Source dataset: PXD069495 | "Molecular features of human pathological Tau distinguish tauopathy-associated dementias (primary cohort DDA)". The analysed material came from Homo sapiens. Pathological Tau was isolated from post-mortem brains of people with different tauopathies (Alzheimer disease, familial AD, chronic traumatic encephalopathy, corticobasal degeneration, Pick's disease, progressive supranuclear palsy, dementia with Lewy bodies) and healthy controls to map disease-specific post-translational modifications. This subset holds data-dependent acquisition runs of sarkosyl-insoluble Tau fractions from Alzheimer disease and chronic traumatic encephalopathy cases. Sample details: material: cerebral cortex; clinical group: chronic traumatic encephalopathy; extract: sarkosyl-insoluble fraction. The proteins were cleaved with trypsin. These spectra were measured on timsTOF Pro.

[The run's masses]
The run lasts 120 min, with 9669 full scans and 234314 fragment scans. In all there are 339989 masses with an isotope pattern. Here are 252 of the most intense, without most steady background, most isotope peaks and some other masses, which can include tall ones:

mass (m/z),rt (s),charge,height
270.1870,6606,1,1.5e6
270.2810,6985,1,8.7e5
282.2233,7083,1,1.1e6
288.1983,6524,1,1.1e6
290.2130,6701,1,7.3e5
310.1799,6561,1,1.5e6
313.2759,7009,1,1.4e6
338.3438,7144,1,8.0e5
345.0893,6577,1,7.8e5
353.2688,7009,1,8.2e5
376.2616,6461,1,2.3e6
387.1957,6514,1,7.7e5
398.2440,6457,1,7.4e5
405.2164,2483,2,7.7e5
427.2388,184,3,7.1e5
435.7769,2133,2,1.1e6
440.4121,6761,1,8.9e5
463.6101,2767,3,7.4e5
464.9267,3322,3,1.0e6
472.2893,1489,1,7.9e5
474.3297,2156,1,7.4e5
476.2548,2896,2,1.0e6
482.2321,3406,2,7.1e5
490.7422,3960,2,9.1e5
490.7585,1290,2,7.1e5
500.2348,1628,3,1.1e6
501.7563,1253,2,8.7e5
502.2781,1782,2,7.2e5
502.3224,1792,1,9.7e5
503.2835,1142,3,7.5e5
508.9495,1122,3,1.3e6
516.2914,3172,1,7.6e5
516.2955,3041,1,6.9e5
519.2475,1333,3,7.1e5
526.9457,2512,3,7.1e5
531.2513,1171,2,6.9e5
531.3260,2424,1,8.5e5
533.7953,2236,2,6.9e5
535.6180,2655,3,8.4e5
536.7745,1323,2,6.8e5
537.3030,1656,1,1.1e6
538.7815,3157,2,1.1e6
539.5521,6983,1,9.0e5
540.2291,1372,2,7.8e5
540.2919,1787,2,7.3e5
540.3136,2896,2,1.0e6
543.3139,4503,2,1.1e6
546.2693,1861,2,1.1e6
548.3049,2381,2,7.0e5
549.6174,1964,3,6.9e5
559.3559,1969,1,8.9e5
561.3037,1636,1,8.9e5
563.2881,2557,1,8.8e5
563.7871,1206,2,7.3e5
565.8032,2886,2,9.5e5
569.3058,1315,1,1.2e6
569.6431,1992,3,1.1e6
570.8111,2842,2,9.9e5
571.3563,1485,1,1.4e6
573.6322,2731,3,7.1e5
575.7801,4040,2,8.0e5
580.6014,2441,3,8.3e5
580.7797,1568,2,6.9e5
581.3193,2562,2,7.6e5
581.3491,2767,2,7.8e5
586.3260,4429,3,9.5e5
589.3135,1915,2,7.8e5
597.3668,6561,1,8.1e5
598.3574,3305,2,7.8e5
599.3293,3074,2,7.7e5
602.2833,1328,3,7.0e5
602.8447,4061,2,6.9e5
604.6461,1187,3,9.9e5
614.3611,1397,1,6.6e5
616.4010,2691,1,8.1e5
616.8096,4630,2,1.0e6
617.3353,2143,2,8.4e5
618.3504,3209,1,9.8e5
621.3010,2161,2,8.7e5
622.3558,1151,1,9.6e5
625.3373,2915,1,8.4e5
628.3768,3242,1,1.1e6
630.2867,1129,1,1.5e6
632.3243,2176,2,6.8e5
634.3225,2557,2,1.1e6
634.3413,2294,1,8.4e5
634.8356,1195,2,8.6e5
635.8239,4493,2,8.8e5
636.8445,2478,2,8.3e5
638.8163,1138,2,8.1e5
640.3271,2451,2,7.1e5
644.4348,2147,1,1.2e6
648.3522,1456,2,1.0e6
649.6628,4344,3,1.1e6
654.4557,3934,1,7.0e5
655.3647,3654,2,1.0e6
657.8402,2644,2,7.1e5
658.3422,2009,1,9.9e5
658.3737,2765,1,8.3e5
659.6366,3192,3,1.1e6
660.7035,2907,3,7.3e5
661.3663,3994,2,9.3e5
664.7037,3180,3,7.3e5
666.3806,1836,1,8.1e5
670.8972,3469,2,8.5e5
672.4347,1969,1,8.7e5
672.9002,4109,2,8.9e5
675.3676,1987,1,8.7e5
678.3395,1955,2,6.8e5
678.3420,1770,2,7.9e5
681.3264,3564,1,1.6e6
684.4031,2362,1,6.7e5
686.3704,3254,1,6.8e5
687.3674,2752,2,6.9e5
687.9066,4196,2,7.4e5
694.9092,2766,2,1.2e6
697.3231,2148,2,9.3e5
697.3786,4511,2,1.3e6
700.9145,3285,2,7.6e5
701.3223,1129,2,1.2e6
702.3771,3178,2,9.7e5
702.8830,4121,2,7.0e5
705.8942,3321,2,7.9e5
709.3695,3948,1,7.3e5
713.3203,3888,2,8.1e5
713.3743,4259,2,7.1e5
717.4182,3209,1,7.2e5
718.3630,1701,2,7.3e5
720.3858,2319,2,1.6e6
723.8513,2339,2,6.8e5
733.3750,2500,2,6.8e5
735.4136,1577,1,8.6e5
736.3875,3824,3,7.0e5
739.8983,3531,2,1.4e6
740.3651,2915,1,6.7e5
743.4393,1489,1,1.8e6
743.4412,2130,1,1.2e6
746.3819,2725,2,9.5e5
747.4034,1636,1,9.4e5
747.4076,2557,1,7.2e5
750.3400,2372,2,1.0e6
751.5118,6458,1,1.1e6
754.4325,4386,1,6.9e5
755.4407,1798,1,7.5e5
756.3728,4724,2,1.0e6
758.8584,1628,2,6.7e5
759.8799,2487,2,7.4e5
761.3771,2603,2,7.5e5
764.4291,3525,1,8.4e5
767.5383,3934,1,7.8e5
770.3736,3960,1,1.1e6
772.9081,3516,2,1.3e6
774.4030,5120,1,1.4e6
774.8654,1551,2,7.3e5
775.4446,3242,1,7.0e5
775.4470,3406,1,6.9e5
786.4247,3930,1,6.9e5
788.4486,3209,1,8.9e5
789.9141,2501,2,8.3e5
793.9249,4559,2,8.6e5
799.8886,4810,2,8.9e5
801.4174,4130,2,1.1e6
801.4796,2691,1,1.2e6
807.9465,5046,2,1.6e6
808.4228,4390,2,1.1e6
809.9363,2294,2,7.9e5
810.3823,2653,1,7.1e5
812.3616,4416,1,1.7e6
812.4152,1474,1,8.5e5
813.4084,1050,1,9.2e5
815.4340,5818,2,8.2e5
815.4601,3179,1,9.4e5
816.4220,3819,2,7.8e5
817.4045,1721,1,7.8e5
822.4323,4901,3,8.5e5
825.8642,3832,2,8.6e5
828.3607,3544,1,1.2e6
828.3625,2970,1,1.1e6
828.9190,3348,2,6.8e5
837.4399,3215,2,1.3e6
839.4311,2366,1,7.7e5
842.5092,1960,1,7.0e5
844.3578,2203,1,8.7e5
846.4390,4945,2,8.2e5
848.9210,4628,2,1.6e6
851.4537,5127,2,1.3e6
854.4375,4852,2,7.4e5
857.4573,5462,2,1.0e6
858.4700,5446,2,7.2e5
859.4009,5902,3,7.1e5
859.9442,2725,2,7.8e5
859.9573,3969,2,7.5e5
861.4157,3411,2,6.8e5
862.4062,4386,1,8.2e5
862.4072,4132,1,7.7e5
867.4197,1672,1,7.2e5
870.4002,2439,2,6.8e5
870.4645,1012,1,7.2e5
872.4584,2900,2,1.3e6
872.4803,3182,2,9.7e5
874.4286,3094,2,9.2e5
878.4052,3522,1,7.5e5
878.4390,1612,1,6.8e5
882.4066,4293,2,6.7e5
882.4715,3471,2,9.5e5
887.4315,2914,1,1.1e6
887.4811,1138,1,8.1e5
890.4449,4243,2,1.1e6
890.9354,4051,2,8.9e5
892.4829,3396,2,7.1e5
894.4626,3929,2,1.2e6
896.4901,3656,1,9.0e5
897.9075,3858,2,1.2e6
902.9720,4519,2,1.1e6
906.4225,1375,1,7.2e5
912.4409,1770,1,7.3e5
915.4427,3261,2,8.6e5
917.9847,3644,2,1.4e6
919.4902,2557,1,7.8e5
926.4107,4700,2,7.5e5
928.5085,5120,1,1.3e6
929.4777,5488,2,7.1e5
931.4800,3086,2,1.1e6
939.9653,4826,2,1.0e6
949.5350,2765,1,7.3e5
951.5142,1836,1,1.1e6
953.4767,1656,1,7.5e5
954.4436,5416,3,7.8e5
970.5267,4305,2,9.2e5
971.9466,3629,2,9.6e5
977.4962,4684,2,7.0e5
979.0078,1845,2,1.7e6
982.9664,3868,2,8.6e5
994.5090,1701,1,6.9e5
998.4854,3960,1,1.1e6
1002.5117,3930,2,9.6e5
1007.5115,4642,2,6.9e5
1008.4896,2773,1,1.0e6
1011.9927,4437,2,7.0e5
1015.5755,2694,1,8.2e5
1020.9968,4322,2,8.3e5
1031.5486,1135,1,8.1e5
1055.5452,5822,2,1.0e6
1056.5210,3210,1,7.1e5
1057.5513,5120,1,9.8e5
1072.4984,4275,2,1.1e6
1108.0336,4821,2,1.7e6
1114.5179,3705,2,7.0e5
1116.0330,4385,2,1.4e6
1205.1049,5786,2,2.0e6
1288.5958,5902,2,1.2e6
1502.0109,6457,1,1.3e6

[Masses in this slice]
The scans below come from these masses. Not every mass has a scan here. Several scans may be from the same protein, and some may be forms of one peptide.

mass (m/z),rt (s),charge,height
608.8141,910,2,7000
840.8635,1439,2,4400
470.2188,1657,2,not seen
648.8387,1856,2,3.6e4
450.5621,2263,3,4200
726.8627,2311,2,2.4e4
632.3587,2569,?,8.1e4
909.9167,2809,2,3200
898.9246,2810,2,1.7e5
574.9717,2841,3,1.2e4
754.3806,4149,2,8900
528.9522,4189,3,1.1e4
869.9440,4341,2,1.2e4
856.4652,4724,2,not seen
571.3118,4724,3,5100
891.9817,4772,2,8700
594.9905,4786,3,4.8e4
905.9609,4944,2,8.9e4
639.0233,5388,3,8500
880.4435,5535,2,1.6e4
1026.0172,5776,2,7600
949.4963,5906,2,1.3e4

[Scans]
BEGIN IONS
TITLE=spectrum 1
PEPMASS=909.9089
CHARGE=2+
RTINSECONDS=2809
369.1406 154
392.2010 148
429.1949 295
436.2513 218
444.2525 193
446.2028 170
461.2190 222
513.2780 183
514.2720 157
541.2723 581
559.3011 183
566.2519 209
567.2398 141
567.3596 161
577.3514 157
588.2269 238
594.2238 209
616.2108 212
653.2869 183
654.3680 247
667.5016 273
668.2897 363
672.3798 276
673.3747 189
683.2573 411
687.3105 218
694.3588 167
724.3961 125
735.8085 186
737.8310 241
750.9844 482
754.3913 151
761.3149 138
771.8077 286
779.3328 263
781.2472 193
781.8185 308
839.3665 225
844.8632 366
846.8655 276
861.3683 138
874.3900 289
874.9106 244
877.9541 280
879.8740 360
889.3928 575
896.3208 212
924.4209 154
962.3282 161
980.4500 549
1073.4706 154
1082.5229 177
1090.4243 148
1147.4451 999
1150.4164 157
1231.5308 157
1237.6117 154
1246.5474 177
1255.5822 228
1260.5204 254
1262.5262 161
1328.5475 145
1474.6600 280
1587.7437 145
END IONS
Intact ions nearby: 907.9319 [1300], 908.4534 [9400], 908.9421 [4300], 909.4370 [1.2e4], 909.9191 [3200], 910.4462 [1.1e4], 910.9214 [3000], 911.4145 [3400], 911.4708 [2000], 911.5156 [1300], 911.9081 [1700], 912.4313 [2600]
What each peak is: 392.2010 (y3) | 566.2519 (y4) | 839.3665 (y7) | 1090.4243 (y10) | 1147.4451 (y11) | 1260.5204 (y12) | 687.3105 (y13(2+)) | 1474.6600 (y14) | 737.8310 (y14(2+)) | 1587.7437 (y15) | 446.2028 (b4) | 559.3011 (b5) | 672.3798 (b6) | 980.4500 (b10) | 541.2723 (b5-H2O) | 654.3680 (b6-H2O)
Top candidate: GC(pam)ITIIGGGDTATC(pam)C(pam)AK + a sodium ion in place of a proton (+21.982 Da) (site open)
Estimated probability: 0.90
Alternatives: none found

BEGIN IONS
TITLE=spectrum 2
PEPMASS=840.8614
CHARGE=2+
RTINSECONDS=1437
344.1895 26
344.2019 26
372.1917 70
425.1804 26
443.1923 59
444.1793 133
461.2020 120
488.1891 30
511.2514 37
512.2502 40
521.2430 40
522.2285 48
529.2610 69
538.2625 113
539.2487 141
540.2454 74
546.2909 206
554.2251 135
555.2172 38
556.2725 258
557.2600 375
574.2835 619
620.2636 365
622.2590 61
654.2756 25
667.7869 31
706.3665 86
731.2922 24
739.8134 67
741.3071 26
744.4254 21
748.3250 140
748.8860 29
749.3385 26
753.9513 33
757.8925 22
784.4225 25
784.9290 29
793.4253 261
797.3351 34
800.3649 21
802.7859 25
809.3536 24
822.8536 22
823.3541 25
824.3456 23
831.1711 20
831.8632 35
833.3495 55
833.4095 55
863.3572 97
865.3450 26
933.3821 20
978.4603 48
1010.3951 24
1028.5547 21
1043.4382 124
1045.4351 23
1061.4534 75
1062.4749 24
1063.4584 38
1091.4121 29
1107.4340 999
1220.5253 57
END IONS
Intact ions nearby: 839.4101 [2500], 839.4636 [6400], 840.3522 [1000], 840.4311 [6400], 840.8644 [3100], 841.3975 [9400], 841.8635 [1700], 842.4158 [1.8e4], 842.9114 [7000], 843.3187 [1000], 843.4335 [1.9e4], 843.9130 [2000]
What each peak is: 620.2636 (y4) | 748.3250 (y5) | 863.3572 (y6) | 1010.3951 (y7) | 1107.4340 (y8) | 554.2251 (y8(2+)) | 1220.5253 (y9) | 667.7869 (y10(2+)) | 739.8134 (y12(2+)) | 461.2020 (b5) | 574.2835 (b6) | 933.3821 (b9) | 1061.4534 (b10) | 731.2922 (y5-NH3) | 443.1923 (b5-H2O) | 444.1793 (b5-NH3) | 556.2725 (b6-H2O) | 557.2600 (b6-NH3) | 800.3649 (b8-H2O) | 1043.4382 (b10-H2O) | 546.2909 (a6) | 831.8632 (precursor-H2O(2+))
Top candidate: TTGSNIPM(ox)DQPC(pam)C(pam)R
Estimated probability: 0.99
Alternatives: none found

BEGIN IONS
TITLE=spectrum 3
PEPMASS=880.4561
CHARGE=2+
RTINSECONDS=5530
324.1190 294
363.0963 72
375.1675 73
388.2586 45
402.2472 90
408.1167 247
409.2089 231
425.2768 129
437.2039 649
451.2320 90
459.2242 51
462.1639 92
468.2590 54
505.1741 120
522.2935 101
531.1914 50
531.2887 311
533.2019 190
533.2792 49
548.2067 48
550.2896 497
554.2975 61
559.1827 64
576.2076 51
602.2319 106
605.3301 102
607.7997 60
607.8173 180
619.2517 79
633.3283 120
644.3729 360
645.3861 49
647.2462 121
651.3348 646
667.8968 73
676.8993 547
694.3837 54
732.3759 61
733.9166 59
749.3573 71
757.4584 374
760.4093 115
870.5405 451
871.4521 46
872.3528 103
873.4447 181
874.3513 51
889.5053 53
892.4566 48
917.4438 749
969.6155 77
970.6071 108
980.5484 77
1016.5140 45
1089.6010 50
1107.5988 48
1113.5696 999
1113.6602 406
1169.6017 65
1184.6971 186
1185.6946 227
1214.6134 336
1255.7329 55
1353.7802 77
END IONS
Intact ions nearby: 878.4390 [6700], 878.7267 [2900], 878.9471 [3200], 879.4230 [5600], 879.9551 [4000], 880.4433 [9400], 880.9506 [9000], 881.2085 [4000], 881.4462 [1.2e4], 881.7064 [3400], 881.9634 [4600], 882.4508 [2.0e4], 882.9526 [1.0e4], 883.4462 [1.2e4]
What each peak is: 402.2472 (y3) | 531.2887 (y4) | 644.3729 (y5) | 757.4584 (y6) | 870.5405 (y7) | 969.6155 (y8) | 1113.6602 (y10) | 1184.6971 (y11) | 1255.7329 (y12) | 676.8993 (y13(2+)) | 733.9166 (y14(2+)) | 408.1167 (b4) | 505.1741 (b5) | 576.2076 (b6) | 647.2462 (b7) | 667.8968 (y13-H2O(2+)) | 559.1827 (b6-NH3) | 872.3528 (b10-H2O) | 619.2517 (a7) | 871.4521 (precursor-H2O(2+)) | 1185.6946 (y11 iso1)
Top candidate: AC(triox)ANPAAGSVILLENLR
Estimated probability: 0.85
Alternatives: none found

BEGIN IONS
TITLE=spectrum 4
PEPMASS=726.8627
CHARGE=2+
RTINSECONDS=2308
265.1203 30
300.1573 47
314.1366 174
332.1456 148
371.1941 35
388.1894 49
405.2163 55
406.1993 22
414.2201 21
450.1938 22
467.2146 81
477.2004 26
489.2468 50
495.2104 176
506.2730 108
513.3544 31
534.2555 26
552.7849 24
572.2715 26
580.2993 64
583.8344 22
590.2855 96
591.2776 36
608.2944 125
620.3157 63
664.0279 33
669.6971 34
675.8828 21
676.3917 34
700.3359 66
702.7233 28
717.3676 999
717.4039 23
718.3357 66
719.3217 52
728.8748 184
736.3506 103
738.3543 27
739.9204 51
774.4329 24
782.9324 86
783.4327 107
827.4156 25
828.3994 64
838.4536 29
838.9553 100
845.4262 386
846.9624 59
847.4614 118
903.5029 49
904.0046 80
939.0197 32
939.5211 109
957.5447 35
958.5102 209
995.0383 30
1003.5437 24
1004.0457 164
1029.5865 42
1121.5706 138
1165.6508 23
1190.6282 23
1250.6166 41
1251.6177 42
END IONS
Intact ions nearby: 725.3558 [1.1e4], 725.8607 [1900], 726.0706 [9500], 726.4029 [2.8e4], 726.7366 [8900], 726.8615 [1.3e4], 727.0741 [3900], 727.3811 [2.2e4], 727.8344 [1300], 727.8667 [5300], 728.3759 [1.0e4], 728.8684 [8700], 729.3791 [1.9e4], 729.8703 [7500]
What each peak is: 506.2730 (y4) | 620.3157 (y5) | 717.3676 (y6) | 845.4262 (y7) | 958.5102 (y8) | 1121.5706 (y9) | 1250.6166 (y10) | 332.1456 (b3) | 495.2104 (b4) | 608.2944 (b5) | 736.3506 (b6) | 489.2468 (y4-NH3) | 700.3359 (y6-NH3) | 828.3994 (y7-NH3) | 314.1366 (b3-H2O) | 477.2004 (b4-H2O) | 590.2855 (b5-H2O) | 719.3217 (b6-NH3) | 467.2146 (a4) | 580.2993 (a5) | 388.1894 (internal EYL-H2O) | 405.2163 (internal YLQ) | 406.1993 (internal EYL) | 534.2555 (internal EYLQ) | 1251.6177 (y10 iso1)
Top candidate: TTEYLQPNPAYR
Estimated probability: 0.99
Alternatives: none found

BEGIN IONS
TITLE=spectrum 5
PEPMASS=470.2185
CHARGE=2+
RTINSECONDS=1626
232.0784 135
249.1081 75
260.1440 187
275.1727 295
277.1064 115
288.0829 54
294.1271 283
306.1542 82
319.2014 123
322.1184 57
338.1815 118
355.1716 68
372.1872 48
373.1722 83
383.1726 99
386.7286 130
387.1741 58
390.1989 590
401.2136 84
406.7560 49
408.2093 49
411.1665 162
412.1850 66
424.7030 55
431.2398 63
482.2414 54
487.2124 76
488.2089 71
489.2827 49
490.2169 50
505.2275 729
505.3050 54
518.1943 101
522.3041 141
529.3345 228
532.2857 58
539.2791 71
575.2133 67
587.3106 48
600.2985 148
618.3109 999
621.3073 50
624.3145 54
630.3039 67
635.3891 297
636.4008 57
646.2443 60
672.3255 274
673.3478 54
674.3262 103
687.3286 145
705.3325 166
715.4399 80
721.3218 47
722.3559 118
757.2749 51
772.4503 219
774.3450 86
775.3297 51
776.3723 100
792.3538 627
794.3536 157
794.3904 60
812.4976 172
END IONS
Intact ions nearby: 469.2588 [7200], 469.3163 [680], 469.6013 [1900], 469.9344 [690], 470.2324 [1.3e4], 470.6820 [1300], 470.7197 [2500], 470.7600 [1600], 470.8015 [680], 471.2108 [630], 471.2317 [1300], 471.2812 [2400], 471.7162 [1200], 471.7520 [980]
What each peak is: 275.1727 (y3) | 390.1989 (y4) | 505.2275 (y5) | 618.3109 (y6) | 792.3538 (y7) | 322.1184 (b2) | 372.1872 (y4-H2O) | 373.1722 (y4-NH3) | 487.2124 (y5-H2O) | 600.2985 (y6-H2O) | 774.3450 (y7-H2O) | 775.3297 (y7-NH3) | 294.1271 (a2) | 288.0829 (internal DN(deam)G) | 518.1943 (internal C(pam)LDN(deam))
Top candidate: FC(pam)LDN(deam)GAK
Estimated probability: 0.98
Alternatives: none found

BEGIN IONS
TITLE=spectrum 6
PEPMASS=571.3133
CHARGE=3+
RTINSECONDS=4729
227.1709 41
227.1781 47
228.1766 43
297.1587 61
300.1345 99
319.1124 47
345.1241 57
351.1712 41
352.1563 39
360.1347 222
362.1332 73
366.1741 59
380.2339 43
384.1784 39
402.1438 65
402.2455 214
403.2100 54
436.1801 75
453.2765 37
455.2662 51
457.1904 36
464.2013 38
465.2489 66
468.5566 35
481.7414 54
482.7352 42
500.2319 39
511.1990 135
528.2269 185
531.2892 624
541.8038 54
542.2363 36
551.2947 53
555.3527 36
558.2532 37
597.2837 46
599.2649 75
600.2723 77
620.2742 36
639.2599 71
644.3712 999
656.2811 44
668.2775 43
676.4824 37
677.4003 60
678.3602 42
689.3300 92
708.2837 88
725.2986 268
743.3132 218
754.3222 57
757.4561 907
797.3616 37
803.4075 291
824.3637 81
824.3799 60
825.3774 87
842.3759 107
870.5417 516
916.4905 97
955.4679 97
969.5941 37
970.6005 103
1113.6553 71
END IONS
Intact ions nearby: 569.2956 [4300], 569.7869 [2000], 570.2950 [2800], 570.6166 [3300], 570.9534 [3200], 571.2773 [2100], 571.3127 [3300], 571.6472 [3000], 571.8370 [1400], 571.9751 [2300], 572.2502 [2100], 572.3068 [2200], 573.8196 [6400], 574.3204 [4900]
Against scan 3, this peptide measures about 47.98 Da lighter. Shared peaks include scan 3's y3, y4, y5, y6, y7 and y10. Moved by the same mass: scan 3's b4 to 360.1347 (b3 here), b5 to 457.1904 (b4 here), b6 to 528.2269 (b5 here), b7 to 599.2649 (b6 here).
What each peak is: 402.2455 (y3) | 531.2892 (y4) | 644.3712 (y5) | 757.4561 (y6) | 870.5417 (y7) | 1113.6553 (y10) | 360.1347 (b3) | 457.1904 (b4) | 528.2269 (b5) | 599.2649 (b6) | 656.2811 (b7) | 743.3132 (b8) | 842.3759 (b9) | 955.4679 (b10) | 511.1990 (b5-NH3) | 639.2599 (b7-NH3) | 725.2986 (b8-H2O) | 824.3799 (b9-H2O) | 500.2319 (a5)
Top candidate: C(pam)ANPAAGSVILLENLR
Estimated probability: 0.99
Alternatives: none found

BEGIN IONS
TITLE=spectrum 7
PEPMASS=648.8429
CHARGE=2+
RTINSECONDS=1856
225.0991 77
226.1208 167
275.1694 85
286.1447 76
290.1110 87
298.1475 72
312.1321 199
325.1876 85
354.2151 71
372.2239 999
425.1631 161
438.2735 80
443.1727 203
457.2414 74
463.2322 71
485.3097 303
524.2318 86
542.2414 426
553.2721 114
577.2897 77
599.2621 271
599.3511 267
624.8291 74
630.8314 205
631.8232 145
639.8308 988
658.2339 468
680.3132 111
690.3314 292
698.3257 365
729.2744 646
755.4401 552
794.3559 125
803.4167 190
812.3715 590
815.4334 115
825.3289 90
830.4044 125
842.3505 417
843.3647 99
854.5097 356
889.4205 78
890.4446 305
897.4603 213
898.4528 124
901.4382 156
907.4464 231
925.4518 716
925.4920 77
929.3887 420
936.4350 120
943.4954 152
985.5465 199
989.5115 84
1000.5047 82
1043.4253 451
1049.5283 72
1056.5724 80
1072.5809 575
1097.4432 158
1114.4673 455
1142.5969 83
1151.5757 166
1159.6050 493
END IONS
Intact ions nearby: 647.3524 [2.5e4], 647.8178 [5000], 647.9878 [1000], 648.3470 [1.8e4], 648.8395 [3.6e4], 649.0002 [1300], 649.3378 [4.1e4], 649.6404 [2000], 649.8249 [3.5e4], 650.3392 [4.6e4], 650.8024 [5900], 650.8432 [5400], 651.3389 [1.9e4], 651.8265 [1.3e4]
What each peak is: 275.1694 (y2) | 372.2239 (y3) | 485.3097 (y4) | 599.3511 (y5) | 755.4401 (y7) | 854.5097 (y8) | 985.5465 (y9) | 1072.5809 (y10) | 1159.6050 (y11) | 225.0991 (b2) | 312.1321 (b3) | 443.1727 (b4) | 542.2414 (b5) | 599.2621 (b6) | 698.3257 (b7) | 812.3715 (b8) | 925.4518 (b9) | 463.2322 (b9(2+)) | 354.2151 (y3-H2O) | 1142.5969 (y11-NH3) | 425.1631 (b4-H2O) | 524.2318 (b5-H2O) | 680.3132 (b7-H2O) | 794.3559 (b8-H2O) | 907.4464 (b9-H2O) | 897.4603 (a9) | 639.8308 (precursor-H2O(2+)) | 226.1208 (internal PQ) | 325.1876 (internal NLP)
Top candidate: HSSMVGVNLPQK
Estimated probability: 0.99
Alternatives: none found

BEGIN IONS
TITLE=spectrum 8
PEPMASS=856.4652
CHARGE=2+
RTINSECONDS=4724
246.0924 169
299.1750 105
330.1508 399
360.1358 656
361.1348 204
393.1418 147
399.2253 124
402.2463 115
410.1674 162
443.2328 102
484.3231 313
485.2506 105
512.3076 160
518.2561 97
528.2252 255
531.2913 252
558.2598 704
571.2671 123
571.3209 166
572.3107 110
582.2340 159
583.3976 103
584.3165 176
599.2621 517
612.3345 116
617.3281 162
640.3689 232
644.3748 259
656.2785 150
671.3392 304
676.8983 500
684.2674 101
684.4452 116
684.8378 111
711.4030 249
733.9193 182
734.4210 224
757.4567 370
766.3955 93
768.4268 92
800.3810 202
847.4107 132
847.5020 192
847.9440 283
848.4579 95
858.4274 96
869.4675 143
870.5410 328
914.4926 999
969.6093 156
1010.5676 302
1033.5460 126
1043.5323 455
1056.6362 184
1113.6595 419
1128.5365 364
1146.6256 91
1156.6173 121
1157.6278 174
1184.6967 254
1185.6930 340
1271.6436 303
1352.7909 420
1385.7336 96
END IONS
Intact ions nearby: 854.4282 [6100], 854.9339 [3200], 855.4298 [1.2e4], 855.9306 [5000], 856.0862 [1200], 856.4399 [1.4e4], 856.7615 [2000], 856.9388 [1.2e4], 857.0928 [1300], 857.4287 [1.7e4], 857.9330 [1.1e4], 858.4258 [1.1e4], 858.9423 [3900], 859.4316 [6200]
The same neutral mass as scan 6, in a different charge state and at about the same time. Shared peaks include that scan's b6, b7, y3, y4, y5, y6, y7 and y10.
What each peak is: 402.2463 (y3) | 531.2913 (y4) | 644.3748 (y5) | 757.4567 (y6) | 870.5410 (y7) | 969.6093 (y8) | 1056.6362 (y9) | 1113.6595 (y10) | 1184.6967 (y11) | 1352.7909 (y13) | 676.8983 (y13(2+)) | 733.9193 (y14(2+)) | 246.0924 (b2) | 360.1358 (b3) | 528.2252 (b5) | 599.2621 (b6) | 656.2785 (b7) | 582.2340 (b6-NH3) | 571.2671 (a6) | 847.9440 (precursor-NH3(2+)) | 734.4210 (y14(2+) iso1) | 1185.6930 (y11 iso1)
Top candidate: C(pam)ANPAAGSVILLENLR
Estimated probability: 0.99
Alternatives: none found

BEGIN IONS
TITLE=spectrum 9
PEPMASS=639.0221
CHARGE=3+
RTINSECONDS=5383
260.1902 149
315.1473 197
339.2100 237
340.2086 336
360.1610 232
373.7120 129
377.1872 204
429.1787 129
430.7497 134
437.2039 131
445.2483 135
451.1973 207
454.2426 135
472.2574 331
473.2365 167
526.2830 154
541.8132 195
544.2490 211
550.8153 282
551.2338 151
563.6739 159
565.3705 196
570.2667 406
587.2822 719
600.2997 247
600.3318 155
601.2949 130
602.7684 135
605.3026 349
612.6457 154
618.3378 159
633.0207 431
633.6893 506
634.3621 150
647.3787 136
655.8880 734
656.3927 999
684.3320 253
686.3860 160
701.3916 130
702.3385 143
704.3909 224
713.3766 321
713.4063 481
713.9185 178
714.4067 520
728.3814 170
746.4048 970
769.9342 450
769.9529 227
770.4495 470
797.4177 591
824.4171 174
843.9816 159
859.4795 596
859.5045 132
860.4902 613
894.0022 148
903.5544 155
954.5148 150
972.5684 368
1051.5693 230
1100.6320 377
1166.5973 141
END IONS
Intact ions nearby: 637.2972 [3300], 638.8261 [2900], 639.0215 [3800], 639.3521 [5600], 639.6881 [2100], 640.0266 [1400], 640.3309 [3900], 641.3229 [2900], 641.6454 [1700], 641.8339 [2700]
What each peak is: 618.3378 (y5) | 746.4048 (y6) | 373.7120 (y6(2+)) | 859.4795 (y7) | 972.5684 (y8) | 1100.6320 (y9) | 550.8153 (y9(2+)) | 655.8880 (y11(2+)) | 713.4063 (y12(2+)) | 769.9342 (y13(2+)) | 894.0022 (y15(2+)) | 377.1872 (b3) | 605.3026 (b5) | 702.3385 (b6) | 600.3318 (y5-H2O) | 728.3814 (y6-H2O) | 541.8132 (y9-H2O(2+)) | 647.3787 (y11-NH3(2+)) | 704.3909 (y12-H2O(2+)) | 360.1610 (b3-NH3) | 472.2574 (b4-H2O) | 473.2365 (b4-NH3) | 587.2822 (b5-H2O) | 684.3320 (b6-H2O) | 797.4177 (b7-H2O) | 633.0207 (precursor-H2O(3+)) | 565.3705 (internal PLQLL) | 656.3927 (y11(2+) iso1) | 860.4902 (y7 iso1)
Top candidate: QTFIDPLQLLQDKDLK
Estimated probability: 0.99
Alternatives: none found

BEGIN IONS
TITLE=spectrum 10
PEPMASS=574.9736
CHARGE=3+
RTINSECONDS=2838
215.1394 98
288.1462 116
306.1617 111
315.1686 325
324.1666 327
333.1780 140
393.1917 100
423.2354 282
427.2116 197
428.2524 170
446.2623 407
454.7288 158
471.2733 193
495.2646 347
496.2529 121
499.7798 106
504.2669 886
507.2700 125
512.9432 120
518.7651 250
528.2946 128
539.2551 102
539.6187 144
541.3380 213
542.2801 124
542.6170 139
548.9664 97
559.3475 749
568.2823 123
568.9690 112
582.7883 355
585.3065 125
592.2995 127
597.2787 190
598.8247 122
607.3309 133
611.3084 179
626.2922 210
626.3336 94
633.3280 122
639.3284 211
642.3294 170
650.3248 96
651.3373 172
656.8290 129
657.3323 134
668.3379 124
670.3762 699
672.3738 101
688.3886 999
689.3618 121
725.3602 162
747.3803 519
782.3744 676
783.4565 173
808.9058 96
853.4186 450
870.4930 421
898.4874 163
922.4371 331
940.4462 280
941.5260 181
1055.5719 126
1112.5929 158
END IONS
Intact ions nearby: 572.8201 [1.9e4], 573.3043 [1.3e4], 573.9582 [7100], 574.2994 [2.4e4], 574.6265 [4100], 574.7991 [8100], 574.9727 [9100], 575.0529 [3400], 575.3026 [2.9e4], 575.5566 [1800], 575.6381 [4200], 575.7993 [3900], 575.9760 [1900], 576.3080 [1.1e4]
What each peak is: 333.1780 (y3) | 446.2623 (y4) | 559.3475 (y5) | 670.3762 (y6) | 783.4565 (y7) | 870.4930 (y8) | 941.5260 (y9) | 471.2733 (y9(2+)) | 499.7798 (y10(2+)) | 1055.5719 (y11) | 528.2946 (y11(2+)) | 1112.5929 (y12) | 607.3309 (y13(2+)) | 324.1666 (b3) | 423.2354 (b4) | 611.3084 (b6) | 306.1617 (b6(2+)) | 668.3379 (b7) | 725.3602 (b8) | 782.3744 (b9) | 853.4186 (b10) | 427.2116 (b10(2+)) | 940.4462 (b11) | 582.7883 (b13(2+)) | 639.3284 (b14(2+)) | 315.1686 (y3-H2O) | 428.2524 (y4-H2O) | 541.3380 (y5-H2O) | 642.3294 (y14-NH3(2+)) | 650.3248 (b7-H2O) | 922.4371 (b11-H2O) | 568.9690 (precursor-H2O(3+))
Top candidate: VSHVSTGGGASLE(-h2o)LLEGK
Estimated probability: 0.55
Alternatives: VSHVSTGGGAS(-h2o)LELLEGK (prob. 0.15)

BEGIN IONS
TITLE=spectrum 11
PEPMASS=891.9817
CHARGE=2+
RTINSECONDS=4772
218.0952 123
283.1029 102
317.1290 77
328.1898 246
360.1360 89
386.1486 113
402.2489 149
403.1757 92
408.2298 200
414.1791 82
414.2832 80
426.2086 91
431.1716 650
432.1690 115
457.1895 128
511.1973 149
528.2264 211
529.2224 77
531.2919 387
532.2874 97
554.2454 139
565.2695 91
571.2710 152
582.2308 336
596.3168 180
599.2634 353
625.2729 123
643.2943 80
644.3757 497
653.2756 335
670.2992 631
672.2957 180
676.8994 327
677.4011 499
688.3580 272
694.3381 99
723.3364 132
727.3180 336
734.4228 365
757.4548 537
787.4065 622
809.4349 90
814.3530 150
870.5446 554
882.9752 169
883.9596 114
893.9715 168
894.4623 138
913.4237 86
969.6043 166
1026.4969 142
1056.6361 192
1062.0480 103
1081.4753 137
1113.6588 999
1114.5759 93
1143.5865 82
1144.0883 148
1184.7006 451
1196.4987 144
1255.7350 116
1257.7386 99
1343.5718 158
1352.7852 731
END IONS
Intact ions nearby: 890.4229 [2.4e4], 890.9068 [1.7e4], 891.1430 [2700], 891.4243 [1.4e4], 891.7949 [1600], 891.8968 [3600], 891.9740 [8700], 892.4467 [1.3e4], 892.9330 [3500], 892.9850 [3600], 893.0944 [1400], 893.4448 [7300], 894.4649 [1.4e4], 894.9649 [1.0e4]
Against scan 3, this peptide measures about 23.05 Da heavier. Recurring here: scan 3's y5, y6, y7, y8, y10, y11, y12 and y13(2+). Moved by the same mass: scan 3's b4 to 431.1716, b5 to 528.2264, b6 to 599.2634, b7 to 670.2992.
What each peak is: 402.2489 (y3) | 531.2919 (y4) | 644.3757 (y5) | 757.4548 (y6) | 870.5446 (y7) | 969.6043 (y8) | 1056.6361 (y9) | 1113.6588 (y10) | 1184.7006 (y11) | 1255.7350 (y12) | 1352.7852 (y13) | 676.8994 (y13(2+)) | 317.1290 (b3) | 431.1716 (b4) | 528.2264 (b5) | 599.2634 (b6) | 670.2992 (b7) | 727.3180 (b8) | 814.3530 (b9) | 913.4237 (b10) | 1026.4969 (b11) | 511.1973 (b5-NH3) | 582.2308 (b6-NH3) | 653.2756 (b7-NH3) | 218.0952 (a2) | 403.1757 (a4) | 571.2710 (a6) | 882.9752 (precursor-H2O(2+)) | 360.1360 (internal C(pam)AN) | 457.1895 (internal C(pam)ANP) | 677.4011 (y13(2+) iso1)
Top candidate: AC(pam)ANPAAGSVILLENLR
Estimated probability: 0.99
Alternatives: none found
Likely also present: VIDIFDTDGNGEVDFK (2+), giving 328.1898 (b3) | 694.3381 (y6) | 1081.4753 (y10) | 1343.5718 (y12)

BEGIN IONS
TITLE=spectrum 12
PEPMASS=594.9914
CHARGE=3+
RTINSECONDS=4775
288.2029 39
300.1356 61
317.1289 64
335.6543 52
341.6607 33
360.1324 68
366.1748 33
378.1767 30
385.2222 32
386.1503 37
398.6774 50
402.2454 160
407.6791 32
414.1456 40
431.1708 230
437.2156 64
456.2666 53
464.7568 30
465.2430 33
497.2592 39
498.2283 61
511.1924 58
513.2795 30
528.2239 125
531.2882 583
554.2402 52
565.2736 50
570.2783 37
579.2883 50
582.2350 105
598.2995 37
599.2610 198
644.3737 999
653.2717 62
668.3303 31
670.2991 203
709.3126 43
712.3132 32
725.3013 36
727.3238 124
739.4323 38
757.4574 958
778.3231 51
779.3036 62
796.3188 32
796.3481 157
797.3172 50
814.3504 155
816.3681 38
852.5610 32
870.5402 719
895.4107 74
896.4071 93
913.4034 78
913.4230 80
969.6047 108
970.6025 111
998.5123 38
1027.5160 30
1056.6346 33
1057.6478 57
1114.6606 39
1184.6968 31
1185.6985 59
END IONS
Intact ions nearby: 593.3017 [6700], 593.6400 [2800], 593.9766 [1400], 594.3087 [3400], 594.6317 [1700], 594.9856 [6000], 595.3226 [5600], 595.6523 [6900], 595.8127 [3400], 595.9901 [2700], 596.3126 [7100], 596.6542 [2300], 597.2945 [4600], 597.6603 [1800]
The same neutral mass as scan 11, in a different charge state and at about the same time. The peaks in common include scan 11's y3, y4, y5, y6, y7, y8, y9 and y11.
What each peak is: 288.2029 (y2) | 402.2454 (y3) | 531.2882 (y4) | 644.3737 (y5) | 757.4574 (y6) | 870.5402 (y7) | 969.6047 (y8) | 1056.6346 (y9) | 1184.6968 (y11) | 317.1289 (b3) | 431.1708 (b4) | 528.2239 (b5) | 599.2610 (b6) | 670.2991 (b7) | 727.3238 (b8) | 814.3504 (b9) | 913.4230 (b10) | 385.2222 (y3-NH3) | 513.2795 (y4-H2O) | 414.1456 (b4-NH3) | 511.1924 (b5-NH3) | 582.2350 (b6-NH3) | 653.2717 (b7-NH3) | 709.3126 (b8-H2O) | 796.3481 (b9-H2O) | 797.3172 (b9-NH3) | 895.4107 (b10-H2O) | 360.1324 (internal C(pam)AN) | 970.6025 (y8 iso1)
Top candidate: AC(pam)ANPAAGSVILLENLR
Estimated probability: 0.98
Alternatives: none found

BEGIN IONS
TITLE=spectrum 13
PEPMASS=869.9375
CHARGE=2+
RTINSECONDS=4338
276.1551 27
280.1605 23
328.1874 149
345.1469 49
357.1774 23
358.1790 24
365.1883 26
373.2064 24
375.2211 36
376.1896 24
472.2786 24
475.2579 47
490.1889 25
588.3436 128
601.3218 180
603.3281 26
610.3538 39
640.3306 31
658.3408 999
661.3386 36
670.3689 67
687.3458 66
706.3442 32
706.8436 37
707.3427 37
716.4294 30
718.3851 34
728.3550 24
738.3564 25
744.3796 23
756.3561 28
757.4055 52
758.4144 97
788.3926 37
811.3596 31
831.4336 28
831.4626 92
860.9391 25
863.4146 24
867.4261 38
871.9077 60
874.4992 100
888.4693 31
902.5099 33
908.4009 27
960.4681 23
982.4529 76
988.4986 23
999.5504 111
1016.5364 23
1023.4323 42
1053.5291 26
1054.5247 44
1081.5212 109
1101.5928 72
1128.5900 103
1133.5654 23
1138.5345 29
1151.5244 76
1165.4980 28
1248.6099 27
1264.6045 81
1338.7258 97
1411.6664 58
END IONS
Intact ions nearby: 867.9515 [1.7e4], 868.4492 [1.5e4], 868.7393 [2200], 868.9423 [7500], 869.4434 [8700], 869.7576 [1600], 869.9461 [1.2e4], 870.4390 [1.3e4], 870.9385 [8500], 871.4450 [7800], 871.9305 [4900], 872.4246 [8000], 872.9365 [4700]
What each peak is: 276.1551 (y2) | 375.2211 (y3) | 601.3218 (y5) | 658.3408 (y6) | 757.4055 (y7) | 908.4009 (y8) | 1023.4323 (y9) | 1151.5244 (y10) | 1264.6045 (y11) | 1411.6664 (y12) | 706.3442 (y12(2+)) | 328.1874 (b3) | 475.2579 (b4) | 588.3436 (b5) | 716.4294 (b6) | 831.4626 (b7) | 982.4529 (b8) | 1081.5212 (b9) | 1138.5345 (b10) | 640.3306 (y6-H2O) | 1053.5291 (a9) | 860.9391 (precursor-H2O(2+)) | 706.8436 (y12(2+) iso1) | 707.3427 (y12(2+) iso2)
Top candidate: DVLFLKDC(triox)VGPEVEK
Estimated probability: 0.90
Alternatives: none found

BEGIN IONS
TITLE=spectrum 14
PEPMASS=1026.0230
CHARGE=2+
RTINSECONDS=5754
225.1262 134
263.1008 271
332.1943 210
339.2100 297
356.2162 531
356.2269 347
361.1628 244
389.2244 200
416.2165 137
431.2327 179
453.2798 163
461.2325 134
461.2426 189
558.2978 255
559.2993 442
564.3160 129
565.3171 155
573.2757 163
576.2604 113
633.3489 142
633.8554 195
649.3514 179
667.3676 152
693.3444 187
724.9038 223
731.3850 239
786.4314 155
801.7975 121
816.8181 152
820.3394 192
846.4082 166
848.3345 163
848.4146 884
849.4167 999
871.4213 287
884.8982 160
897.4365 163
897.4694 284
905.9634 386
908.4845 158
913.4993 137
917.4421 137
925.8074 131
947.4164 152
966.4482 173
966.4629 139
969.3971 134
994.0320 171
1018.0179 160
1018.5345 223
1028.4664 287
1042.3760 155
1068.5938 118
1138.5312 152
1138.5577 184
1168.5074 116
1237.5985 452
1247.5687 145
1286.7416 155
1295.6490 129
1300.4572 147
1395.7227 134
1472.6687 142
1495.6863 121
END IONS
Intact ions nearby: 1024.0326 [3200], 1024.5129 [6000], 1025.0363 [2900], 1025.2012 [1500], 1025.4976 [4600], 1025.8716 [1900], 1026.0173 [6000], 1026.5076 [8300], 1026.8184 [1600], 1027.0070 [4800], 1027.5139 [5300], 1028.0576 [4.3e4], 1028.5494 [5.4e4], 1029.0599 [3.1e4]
What each peak is: 332.1943 (y3) | 461.2325 (y4) | 576.2604 (y5) | 966.4482 (y8) | 1138.5312 (y10) | 1237.5985 (y11) | 848.4146 (y15(2+)) | 356.2162 (b3) | 667.3676 (b6) | 913.4993 (b8) | 917.4421 (b16(2+)) | 225.1262 (b2-H2O) | 649.3514 (b6-H2O)
Top candidate: (fo)-ITLPVDFVTADKFDENAK
Estimated probability: 0.85
Alternatives: none found

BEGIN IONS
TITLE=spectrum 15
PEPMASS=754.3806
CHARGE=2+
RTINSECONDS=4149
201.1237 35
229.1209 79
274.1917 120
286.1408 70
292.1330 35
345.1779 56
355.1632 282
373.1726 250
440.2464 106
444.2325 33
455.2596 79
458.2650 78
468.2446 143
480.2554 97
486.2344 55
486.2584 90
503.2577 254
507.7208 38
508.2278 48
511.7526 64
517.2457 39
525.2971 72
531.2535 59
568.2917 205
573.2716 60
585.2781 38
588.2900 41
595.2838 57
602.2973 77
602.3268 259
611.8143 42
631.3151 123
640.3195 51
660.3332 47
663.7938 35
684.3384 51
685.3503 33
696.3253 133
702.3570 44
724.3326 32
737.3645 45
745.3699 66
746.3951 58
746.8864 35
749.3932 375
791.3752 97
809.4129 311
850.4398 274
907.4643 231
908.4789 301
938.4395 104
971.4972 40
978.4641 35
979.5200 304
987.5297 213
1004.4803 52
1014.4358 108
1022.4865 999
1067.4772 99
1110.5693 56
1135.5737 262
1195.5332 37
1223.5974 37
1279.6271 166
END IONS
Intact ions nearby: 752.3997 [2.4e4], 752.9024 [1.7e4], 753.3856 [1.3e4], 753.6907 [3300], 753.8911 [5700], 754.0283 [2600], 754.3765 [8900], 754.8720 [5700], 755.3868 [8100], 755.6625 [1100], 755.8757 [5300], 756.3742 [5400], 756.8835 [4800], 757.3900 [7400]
What each peak is: no ion series assigned
Top candidate: none found

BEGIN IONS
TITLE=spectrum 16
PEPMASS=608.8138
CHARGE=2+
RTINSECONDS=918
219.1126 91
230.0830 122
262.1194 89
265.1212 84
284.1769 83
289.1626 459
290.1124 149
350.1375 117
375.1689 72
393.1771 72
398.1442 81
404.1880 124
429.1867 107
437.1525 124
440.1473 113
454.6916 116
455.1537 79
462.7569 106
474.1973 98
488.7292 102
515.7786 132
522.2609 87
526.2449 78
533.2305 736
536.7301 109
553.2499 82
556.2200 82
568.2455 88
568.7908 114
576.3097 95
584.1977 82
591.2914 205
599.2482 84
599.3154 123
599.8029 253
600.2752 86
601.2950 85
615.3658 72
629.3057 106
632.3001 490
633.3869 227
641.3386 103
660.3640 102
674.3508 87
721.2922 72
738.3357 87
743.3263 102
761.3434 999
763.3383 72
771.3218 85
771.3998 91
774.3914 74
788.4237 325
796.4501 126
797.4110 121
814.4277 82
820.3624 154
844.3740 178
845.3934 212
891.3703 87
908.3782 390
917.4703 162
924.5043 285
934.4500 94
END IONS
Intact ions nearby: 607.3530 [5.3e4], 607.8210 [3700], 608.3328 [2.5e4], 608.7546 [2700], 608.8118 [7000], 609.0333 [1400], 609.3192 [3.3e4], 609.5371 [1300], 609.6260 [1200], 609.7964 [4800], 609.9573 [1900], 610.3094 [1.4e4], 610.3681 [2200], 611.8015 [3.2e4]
What each peak is: 284.1769 (y2) | 633.3869 (y5) | 796.4501 (y6) | 924.5043 (y8) | 462.7569 (y8(2+)) | 350.1375 (b3) | 721.2922 (b6) | 820.3624 (b7) | 265.1212 (a2) | 599.8029 (precursor-H2O(2+))
Top candidate: YEGAYHVLHK
Estimated probability: 0.90
Alternatives: GEIEQERIDK (prob. 0.10)

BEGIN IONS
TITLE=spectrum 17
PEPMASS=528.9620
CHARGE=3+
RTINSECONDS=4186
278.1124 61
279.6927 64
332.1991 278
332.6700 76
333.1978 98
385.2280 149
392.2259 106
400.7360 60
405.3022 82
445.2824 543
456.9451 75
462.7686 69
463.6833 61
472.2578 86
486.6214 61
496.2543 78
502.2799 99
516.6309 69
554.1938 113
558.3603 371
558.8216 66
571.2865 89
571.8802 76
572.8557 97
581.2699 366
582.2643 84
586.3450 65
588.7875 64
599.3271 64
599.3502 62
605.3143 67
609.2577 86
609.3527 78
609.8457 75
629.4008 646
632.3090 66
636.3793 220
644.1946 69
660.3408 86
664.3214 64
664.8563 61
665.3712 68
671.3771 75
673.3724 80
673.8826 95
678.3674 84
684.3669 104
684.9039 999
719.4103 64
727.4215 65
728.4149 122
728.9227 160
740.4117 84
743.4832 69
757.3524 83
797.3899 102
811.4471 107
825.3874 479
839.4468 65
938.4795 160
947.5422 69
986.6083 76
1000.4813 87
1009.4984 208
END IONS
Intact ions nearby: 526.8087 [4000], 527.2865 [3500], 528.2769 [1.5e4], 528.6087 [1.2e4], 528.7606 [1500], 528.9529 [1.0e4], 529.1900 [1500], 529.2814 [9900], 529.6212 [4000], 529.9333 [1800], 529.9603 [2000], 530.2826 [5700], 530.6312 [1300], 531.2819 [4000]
What each peak is: 332.1991 (y4) | 445.2824 (y5) | 558.3603 (y6) | 629.4008 (y7) | 986.6083 (y10) | 636.3793 (y12(2+)) | 684.9039 (y13(2+)) | 728.4149 (y14(2+)) | 684.3669 (b13(2+)) | 719.4103 (y14-H2O(2+)) | 581.2699 (b5-H2O) | 825.3874 (b7-H2O) | 938.4795 (b8-H2O) | 1009.4984 (b9-H2O) | 740.4117 (internal PERPFL) | 728.9227 (y14(2+) iso1)
Top candidate: ESPERPFLAILGGAK
Estimated probability: 0.99
Alternatives: none found

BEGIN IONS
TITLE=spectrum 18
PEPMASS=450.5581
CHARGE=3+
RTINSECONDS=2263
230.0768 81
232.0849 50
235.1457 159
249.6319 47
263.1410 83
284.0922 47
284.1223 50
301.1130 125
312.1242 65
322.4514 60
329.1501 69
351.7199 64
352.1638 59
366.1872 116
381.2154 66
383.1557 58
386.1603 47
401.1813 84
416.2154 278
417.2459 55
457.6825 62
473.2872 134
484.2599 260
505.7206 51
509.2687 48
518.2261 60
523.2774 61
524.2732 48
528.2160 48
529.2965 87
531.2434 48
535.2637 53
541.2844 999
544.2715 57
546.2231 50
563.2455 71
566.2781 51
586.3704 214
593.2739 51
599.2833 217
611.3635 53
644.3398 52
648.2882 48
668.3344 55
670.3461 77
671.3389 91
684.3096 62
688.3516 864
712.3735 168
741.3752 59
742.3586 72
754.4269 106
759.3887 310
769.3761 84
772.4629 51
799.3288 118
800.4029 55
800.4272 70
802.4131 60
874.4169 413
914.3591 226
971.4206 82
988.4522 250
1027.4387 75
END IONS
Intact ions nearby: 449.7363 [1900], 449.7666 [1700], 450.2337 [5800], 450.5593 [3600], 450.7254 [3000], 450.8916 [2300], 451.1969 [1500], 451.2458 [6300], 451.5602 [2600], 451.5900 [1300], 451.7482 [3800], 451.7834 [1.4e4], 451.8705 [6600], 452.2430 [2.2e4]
What each peak is: 484.2599 (y4) | 541.2844 (y5) | 688.3516 (y6) | 759.3887 (y7) | 874.4169 (y8) | 988.4522 (y9) | 544.2715 (y10(2+)) | 263.1410 (b2) | 366.1872 (y3-NH3) | 523.2774 (y5-H2O) | 670.3461 (y6-H2O) | 671.3389 (y6-NH3) | 741.3752 (y7-H2O) | 742.3586 (y7-NH3) | 971.4206 (y9-NH3) | 535.2637 (y10-H2O(2+)) | 235.1457 (a2) | 230.0768 (internal ND) | 301.1130 (internal NDA)
Top candidate: VYVNDAFGTAHR
Estimated probability: 0.99
Alternatives: none found

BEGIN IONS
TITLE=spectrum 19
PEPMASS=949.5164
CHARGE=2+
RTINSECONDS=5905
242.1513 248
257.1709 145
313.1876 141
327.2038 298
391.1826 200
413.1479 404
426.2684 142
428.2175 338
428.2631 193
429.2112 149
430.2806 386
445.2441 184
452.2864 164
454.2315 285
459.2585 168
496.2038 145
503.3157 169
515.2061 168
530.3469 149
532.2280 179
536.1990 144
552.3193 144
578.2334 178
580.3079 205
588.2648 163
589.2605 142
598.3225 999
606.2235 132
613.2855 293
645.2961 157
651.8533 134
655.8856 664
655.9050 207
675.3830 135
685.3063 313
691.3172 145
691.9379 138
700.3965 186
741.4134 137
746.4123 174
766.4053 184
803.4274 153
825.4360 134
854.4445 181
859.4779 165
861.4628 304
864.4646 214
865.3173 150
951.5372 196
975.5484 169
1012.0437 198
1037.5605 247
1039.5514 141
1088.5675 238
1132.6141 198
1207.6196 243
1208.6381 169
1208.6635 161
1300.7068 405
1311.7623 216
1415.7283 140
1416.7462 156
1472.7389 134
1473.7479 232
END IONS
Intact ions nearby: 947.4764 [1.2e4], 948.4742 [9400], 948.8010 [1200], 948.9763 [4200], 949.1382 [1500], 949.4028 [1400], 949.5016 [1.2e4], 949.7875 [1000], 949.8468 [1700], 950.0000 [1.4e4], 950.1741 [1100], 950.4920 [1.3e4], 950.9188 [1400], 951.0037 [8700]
Relative to scan 9, the neutral mass is about 17.03 Da lighter. Recurring here: scan 9's y6, y7 and y11(2+). Moved by the same mass: scan 9's b5 to 588.2648, b6 to 685.3063.
What each peak is: 503.3157 (y4) | 746.4123 (y6) | 859.4779 (y7) | 655.8856 (y11(2+)) | 588.2648 (b5) | 685.3063 (b6) | 1039.5514 (b9)
Top candidate: (pyro)-QTFIDPLQLLQDKDLK
Estimated probability: 0.90
Alternatives: none found

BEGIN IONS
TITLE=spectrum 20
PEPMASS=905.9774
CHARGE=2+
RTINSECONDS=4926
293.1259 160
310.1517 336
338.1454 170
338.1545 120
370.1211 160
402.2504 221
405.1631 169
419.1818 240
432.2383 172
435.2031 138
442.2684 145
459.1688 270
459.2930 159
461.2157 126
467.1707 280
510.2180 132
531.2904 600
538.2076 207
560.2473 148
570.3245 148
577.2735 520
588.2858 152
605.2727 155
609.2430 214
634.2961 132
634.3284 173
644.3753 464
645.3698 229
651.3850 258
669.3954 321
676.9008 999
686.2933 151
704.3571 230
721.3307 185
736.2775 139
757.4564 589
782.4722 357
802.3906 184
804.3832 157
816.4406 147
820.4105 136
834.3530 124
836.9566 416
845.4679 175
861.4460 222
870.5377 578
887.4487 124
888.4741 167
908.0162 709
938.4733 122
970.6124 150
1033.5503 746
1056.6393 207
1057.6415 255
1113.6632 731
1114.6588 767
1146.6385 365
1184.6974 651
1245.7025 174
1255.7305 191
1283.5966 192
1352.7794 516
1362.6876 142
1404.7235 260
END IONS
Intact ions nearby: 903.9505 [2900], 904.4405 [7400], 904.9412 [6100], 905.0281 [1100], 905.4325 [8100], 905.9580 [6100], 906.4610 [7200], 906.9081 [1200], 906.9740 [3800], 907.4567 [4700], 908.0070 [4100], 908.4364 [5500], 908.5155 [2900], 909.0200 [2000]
Against scan 12, the neutral mass is about 27.99 Da heavier. Shared peaks include scan 12's y3, y4, y5, y6, y7, y9 and y11. Shifted by that mass: scan 12's b4 to 459.1688.
What each peak is: 402.2504 (y3) | 531.2904 (y4) | 644.3753 (y5) | 757.4564 (y6) | 870.5377 (y7) | 1056.6393 (y9) | 1113.6632 (y10) | 1184.6974 (y11) | 1255.7305 (y12) | 1352.7794 (y13) | 676.9008 (y13(2+)) | 459.1688 (b4) | 538.2076 (b5-H2O) | 609.2430 (b6-H2O) | 1057.6415 (y9 iso1) | 1114.6588 (y10 iso1)
Top candidate: (fo)-AC(pam)ANPAAGSVILLENLR
Estimated probability: 0.85
Alternatives: none found

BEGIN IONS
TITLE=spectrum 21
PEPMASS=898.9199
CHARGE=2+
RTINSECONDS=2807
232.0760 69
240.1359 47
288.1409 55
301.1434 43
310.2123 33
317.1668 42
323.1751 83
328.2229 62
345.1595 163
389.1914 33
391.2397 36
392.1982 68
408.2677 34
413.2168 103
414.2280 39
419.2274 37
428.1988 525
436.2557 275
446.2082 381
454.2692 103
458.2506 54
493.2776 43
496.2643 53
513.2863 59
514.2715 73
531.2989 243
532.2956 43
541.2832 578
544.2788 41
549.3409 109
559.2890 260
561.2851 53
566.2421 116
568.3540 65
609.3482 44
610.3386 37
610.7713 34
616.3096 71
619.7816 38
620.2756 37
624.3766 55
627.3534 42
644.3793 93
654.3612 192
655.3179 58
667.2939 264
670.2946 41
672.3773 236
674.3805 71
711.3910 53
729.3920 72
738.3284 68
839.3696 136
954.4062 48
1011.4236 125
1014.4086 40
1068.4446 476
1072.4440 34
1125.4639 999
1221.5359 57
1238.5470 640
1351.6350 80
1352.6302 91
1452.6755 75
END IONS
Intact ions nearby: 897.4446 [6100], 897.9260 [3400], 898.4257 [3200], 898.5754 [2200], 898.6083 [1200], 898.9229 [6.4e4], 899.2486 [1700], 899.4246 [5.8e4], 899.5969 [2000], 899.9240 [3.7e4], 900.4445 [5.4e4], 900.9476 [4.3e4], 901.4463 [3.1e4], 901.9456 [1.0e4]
Against scan 1, this peptide measures about 21.98 Da lighter. Shared peaks include scan 1's b4, b5, b6, y3, y4 and y7. Shifted by that mass: that scan's y10 to 1068.4446, y11 to 1125.4639, y12 to 1238.5470, y14 to 1452.6755.
What each peak is: 392.1982 (y3) | 566.2421 (y4) | 667.2939 (y5) | 738.3284 (y6) | 839.3696 (y7) | 954.4062 (y8) | 1011.4236 (y9) | 1068.4446 (y10) | 1125.4639 (y11) | 1238.5470 (y12) | 619.7816 (y12(2+)) | 1351.6350 (y13) | 1452.6755 (y14) | 232.0760 (b2) | 345.1595 (b3) | 446.2082 (b4) | 559.2890 (b5) | 672.3773 (b6) | 729.3920 (b7) | 1221.5359 (y12-NH3) | 610.7713 (y12-H2O(2+)) | 428.1988 (b4-H2O) | 541.2832 (b5-H2O) | 654.3612 (b6-H2O) | 711.3910 (b7-H2O) | 317.1668 (a3) | 531.2989 (a5) | 644.3793 (a6) | 310.2123 (internal ITI-H2O) | 328.2229 (internal ITI) | 1352.6302 (y13 iso1)
Top candidate: GC(pam)ITIIGGGDTATC(pam)C(pam)AK
Estimated probability: 0.99
Alternatives: none found

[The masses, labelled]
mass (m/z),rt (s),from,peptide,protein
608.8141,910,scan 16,YEGAYHVLHK,MGLL
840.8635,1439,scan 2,TTGSNIPM(ox)DQPC(pam)C(pam)R,SH3GL3
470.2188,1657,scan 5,FC(pam)LDN(deam)GAK,PGK1
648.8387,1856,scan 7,HSSMVGVNLPQK,PGK1
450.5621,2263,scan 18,VYVNDAFGTAHR,PGK1 (or a close relative)
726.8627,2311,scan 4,TTEYLQPNPAYR,SH3GL3
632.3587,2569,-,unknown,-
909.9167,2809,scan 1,"GC(pam)ITIIGGGDTATC(pam)C(pam)AK, carrying a sodium ion in place of a proton (+21.982 Da) at an undetermined site",PGK1
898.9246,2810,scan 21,GC(pam)ITIIGGGDTATC(pam)C(pam)AK,PGK1
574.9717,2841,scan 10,VSHVSTGGGASLE(-h2o)LLEGK (uncertain),"PGK1 (or a close relative), if the peptide is right"
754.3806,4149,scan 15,unknown,-
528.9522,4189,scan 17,ESPERPFLAILGGAK,PGK1
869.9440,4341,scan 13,DVLFLKDC(triox)VGPEVEK,PGK1
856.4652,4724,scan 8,C(pam)ANPAAGSVILLENLR,PGK1
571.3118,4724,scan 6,C(pam)ANPAAGSVILLENLR,PGK1
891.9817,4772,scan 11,AC(pam)ANPAAGSVILLENLR,PGK1
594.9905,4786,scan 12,AC(pam)ANPAAGSVILLENLR,PGK1
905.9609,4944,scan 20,(fo)-AC(pam)ANPAAGSVILLENLR,PGK1
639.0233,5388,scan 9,QTFIDPLQLLQDKDLK,SH3GL3
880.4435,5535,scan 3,AC(triox)ANPAAGSVILLENLR,PGK1
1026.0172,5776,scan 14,(fo)-ITLPVDFVTADKFDENAK,PGK1
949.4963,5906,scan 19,(pyro)-QTFIDPLQLLQDKDLK,SH3GL3

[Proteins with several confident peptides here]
- Scans 1, 3, 5, 6, 7, 8, 11, 12, 13, 14, 17, 18, 20 and 21: 9 peptides of Phosphoglycerate kinase 1 (PGK1, P00558). These scans cover residues 49-56, 92-123, 160-171, 173-184, 202-216, 280-297 and 366-382 of its 417 residues. 1 of the peptides could also come from a close relative. Scan 10 may belong here too.
- Scans 2, 4, 9 and 19: 3 peptides of Endophilin-A3 (SH3GL3, Q99963). These scans cover residues 54-65, 137-152 and 278-291 of its 347 residues.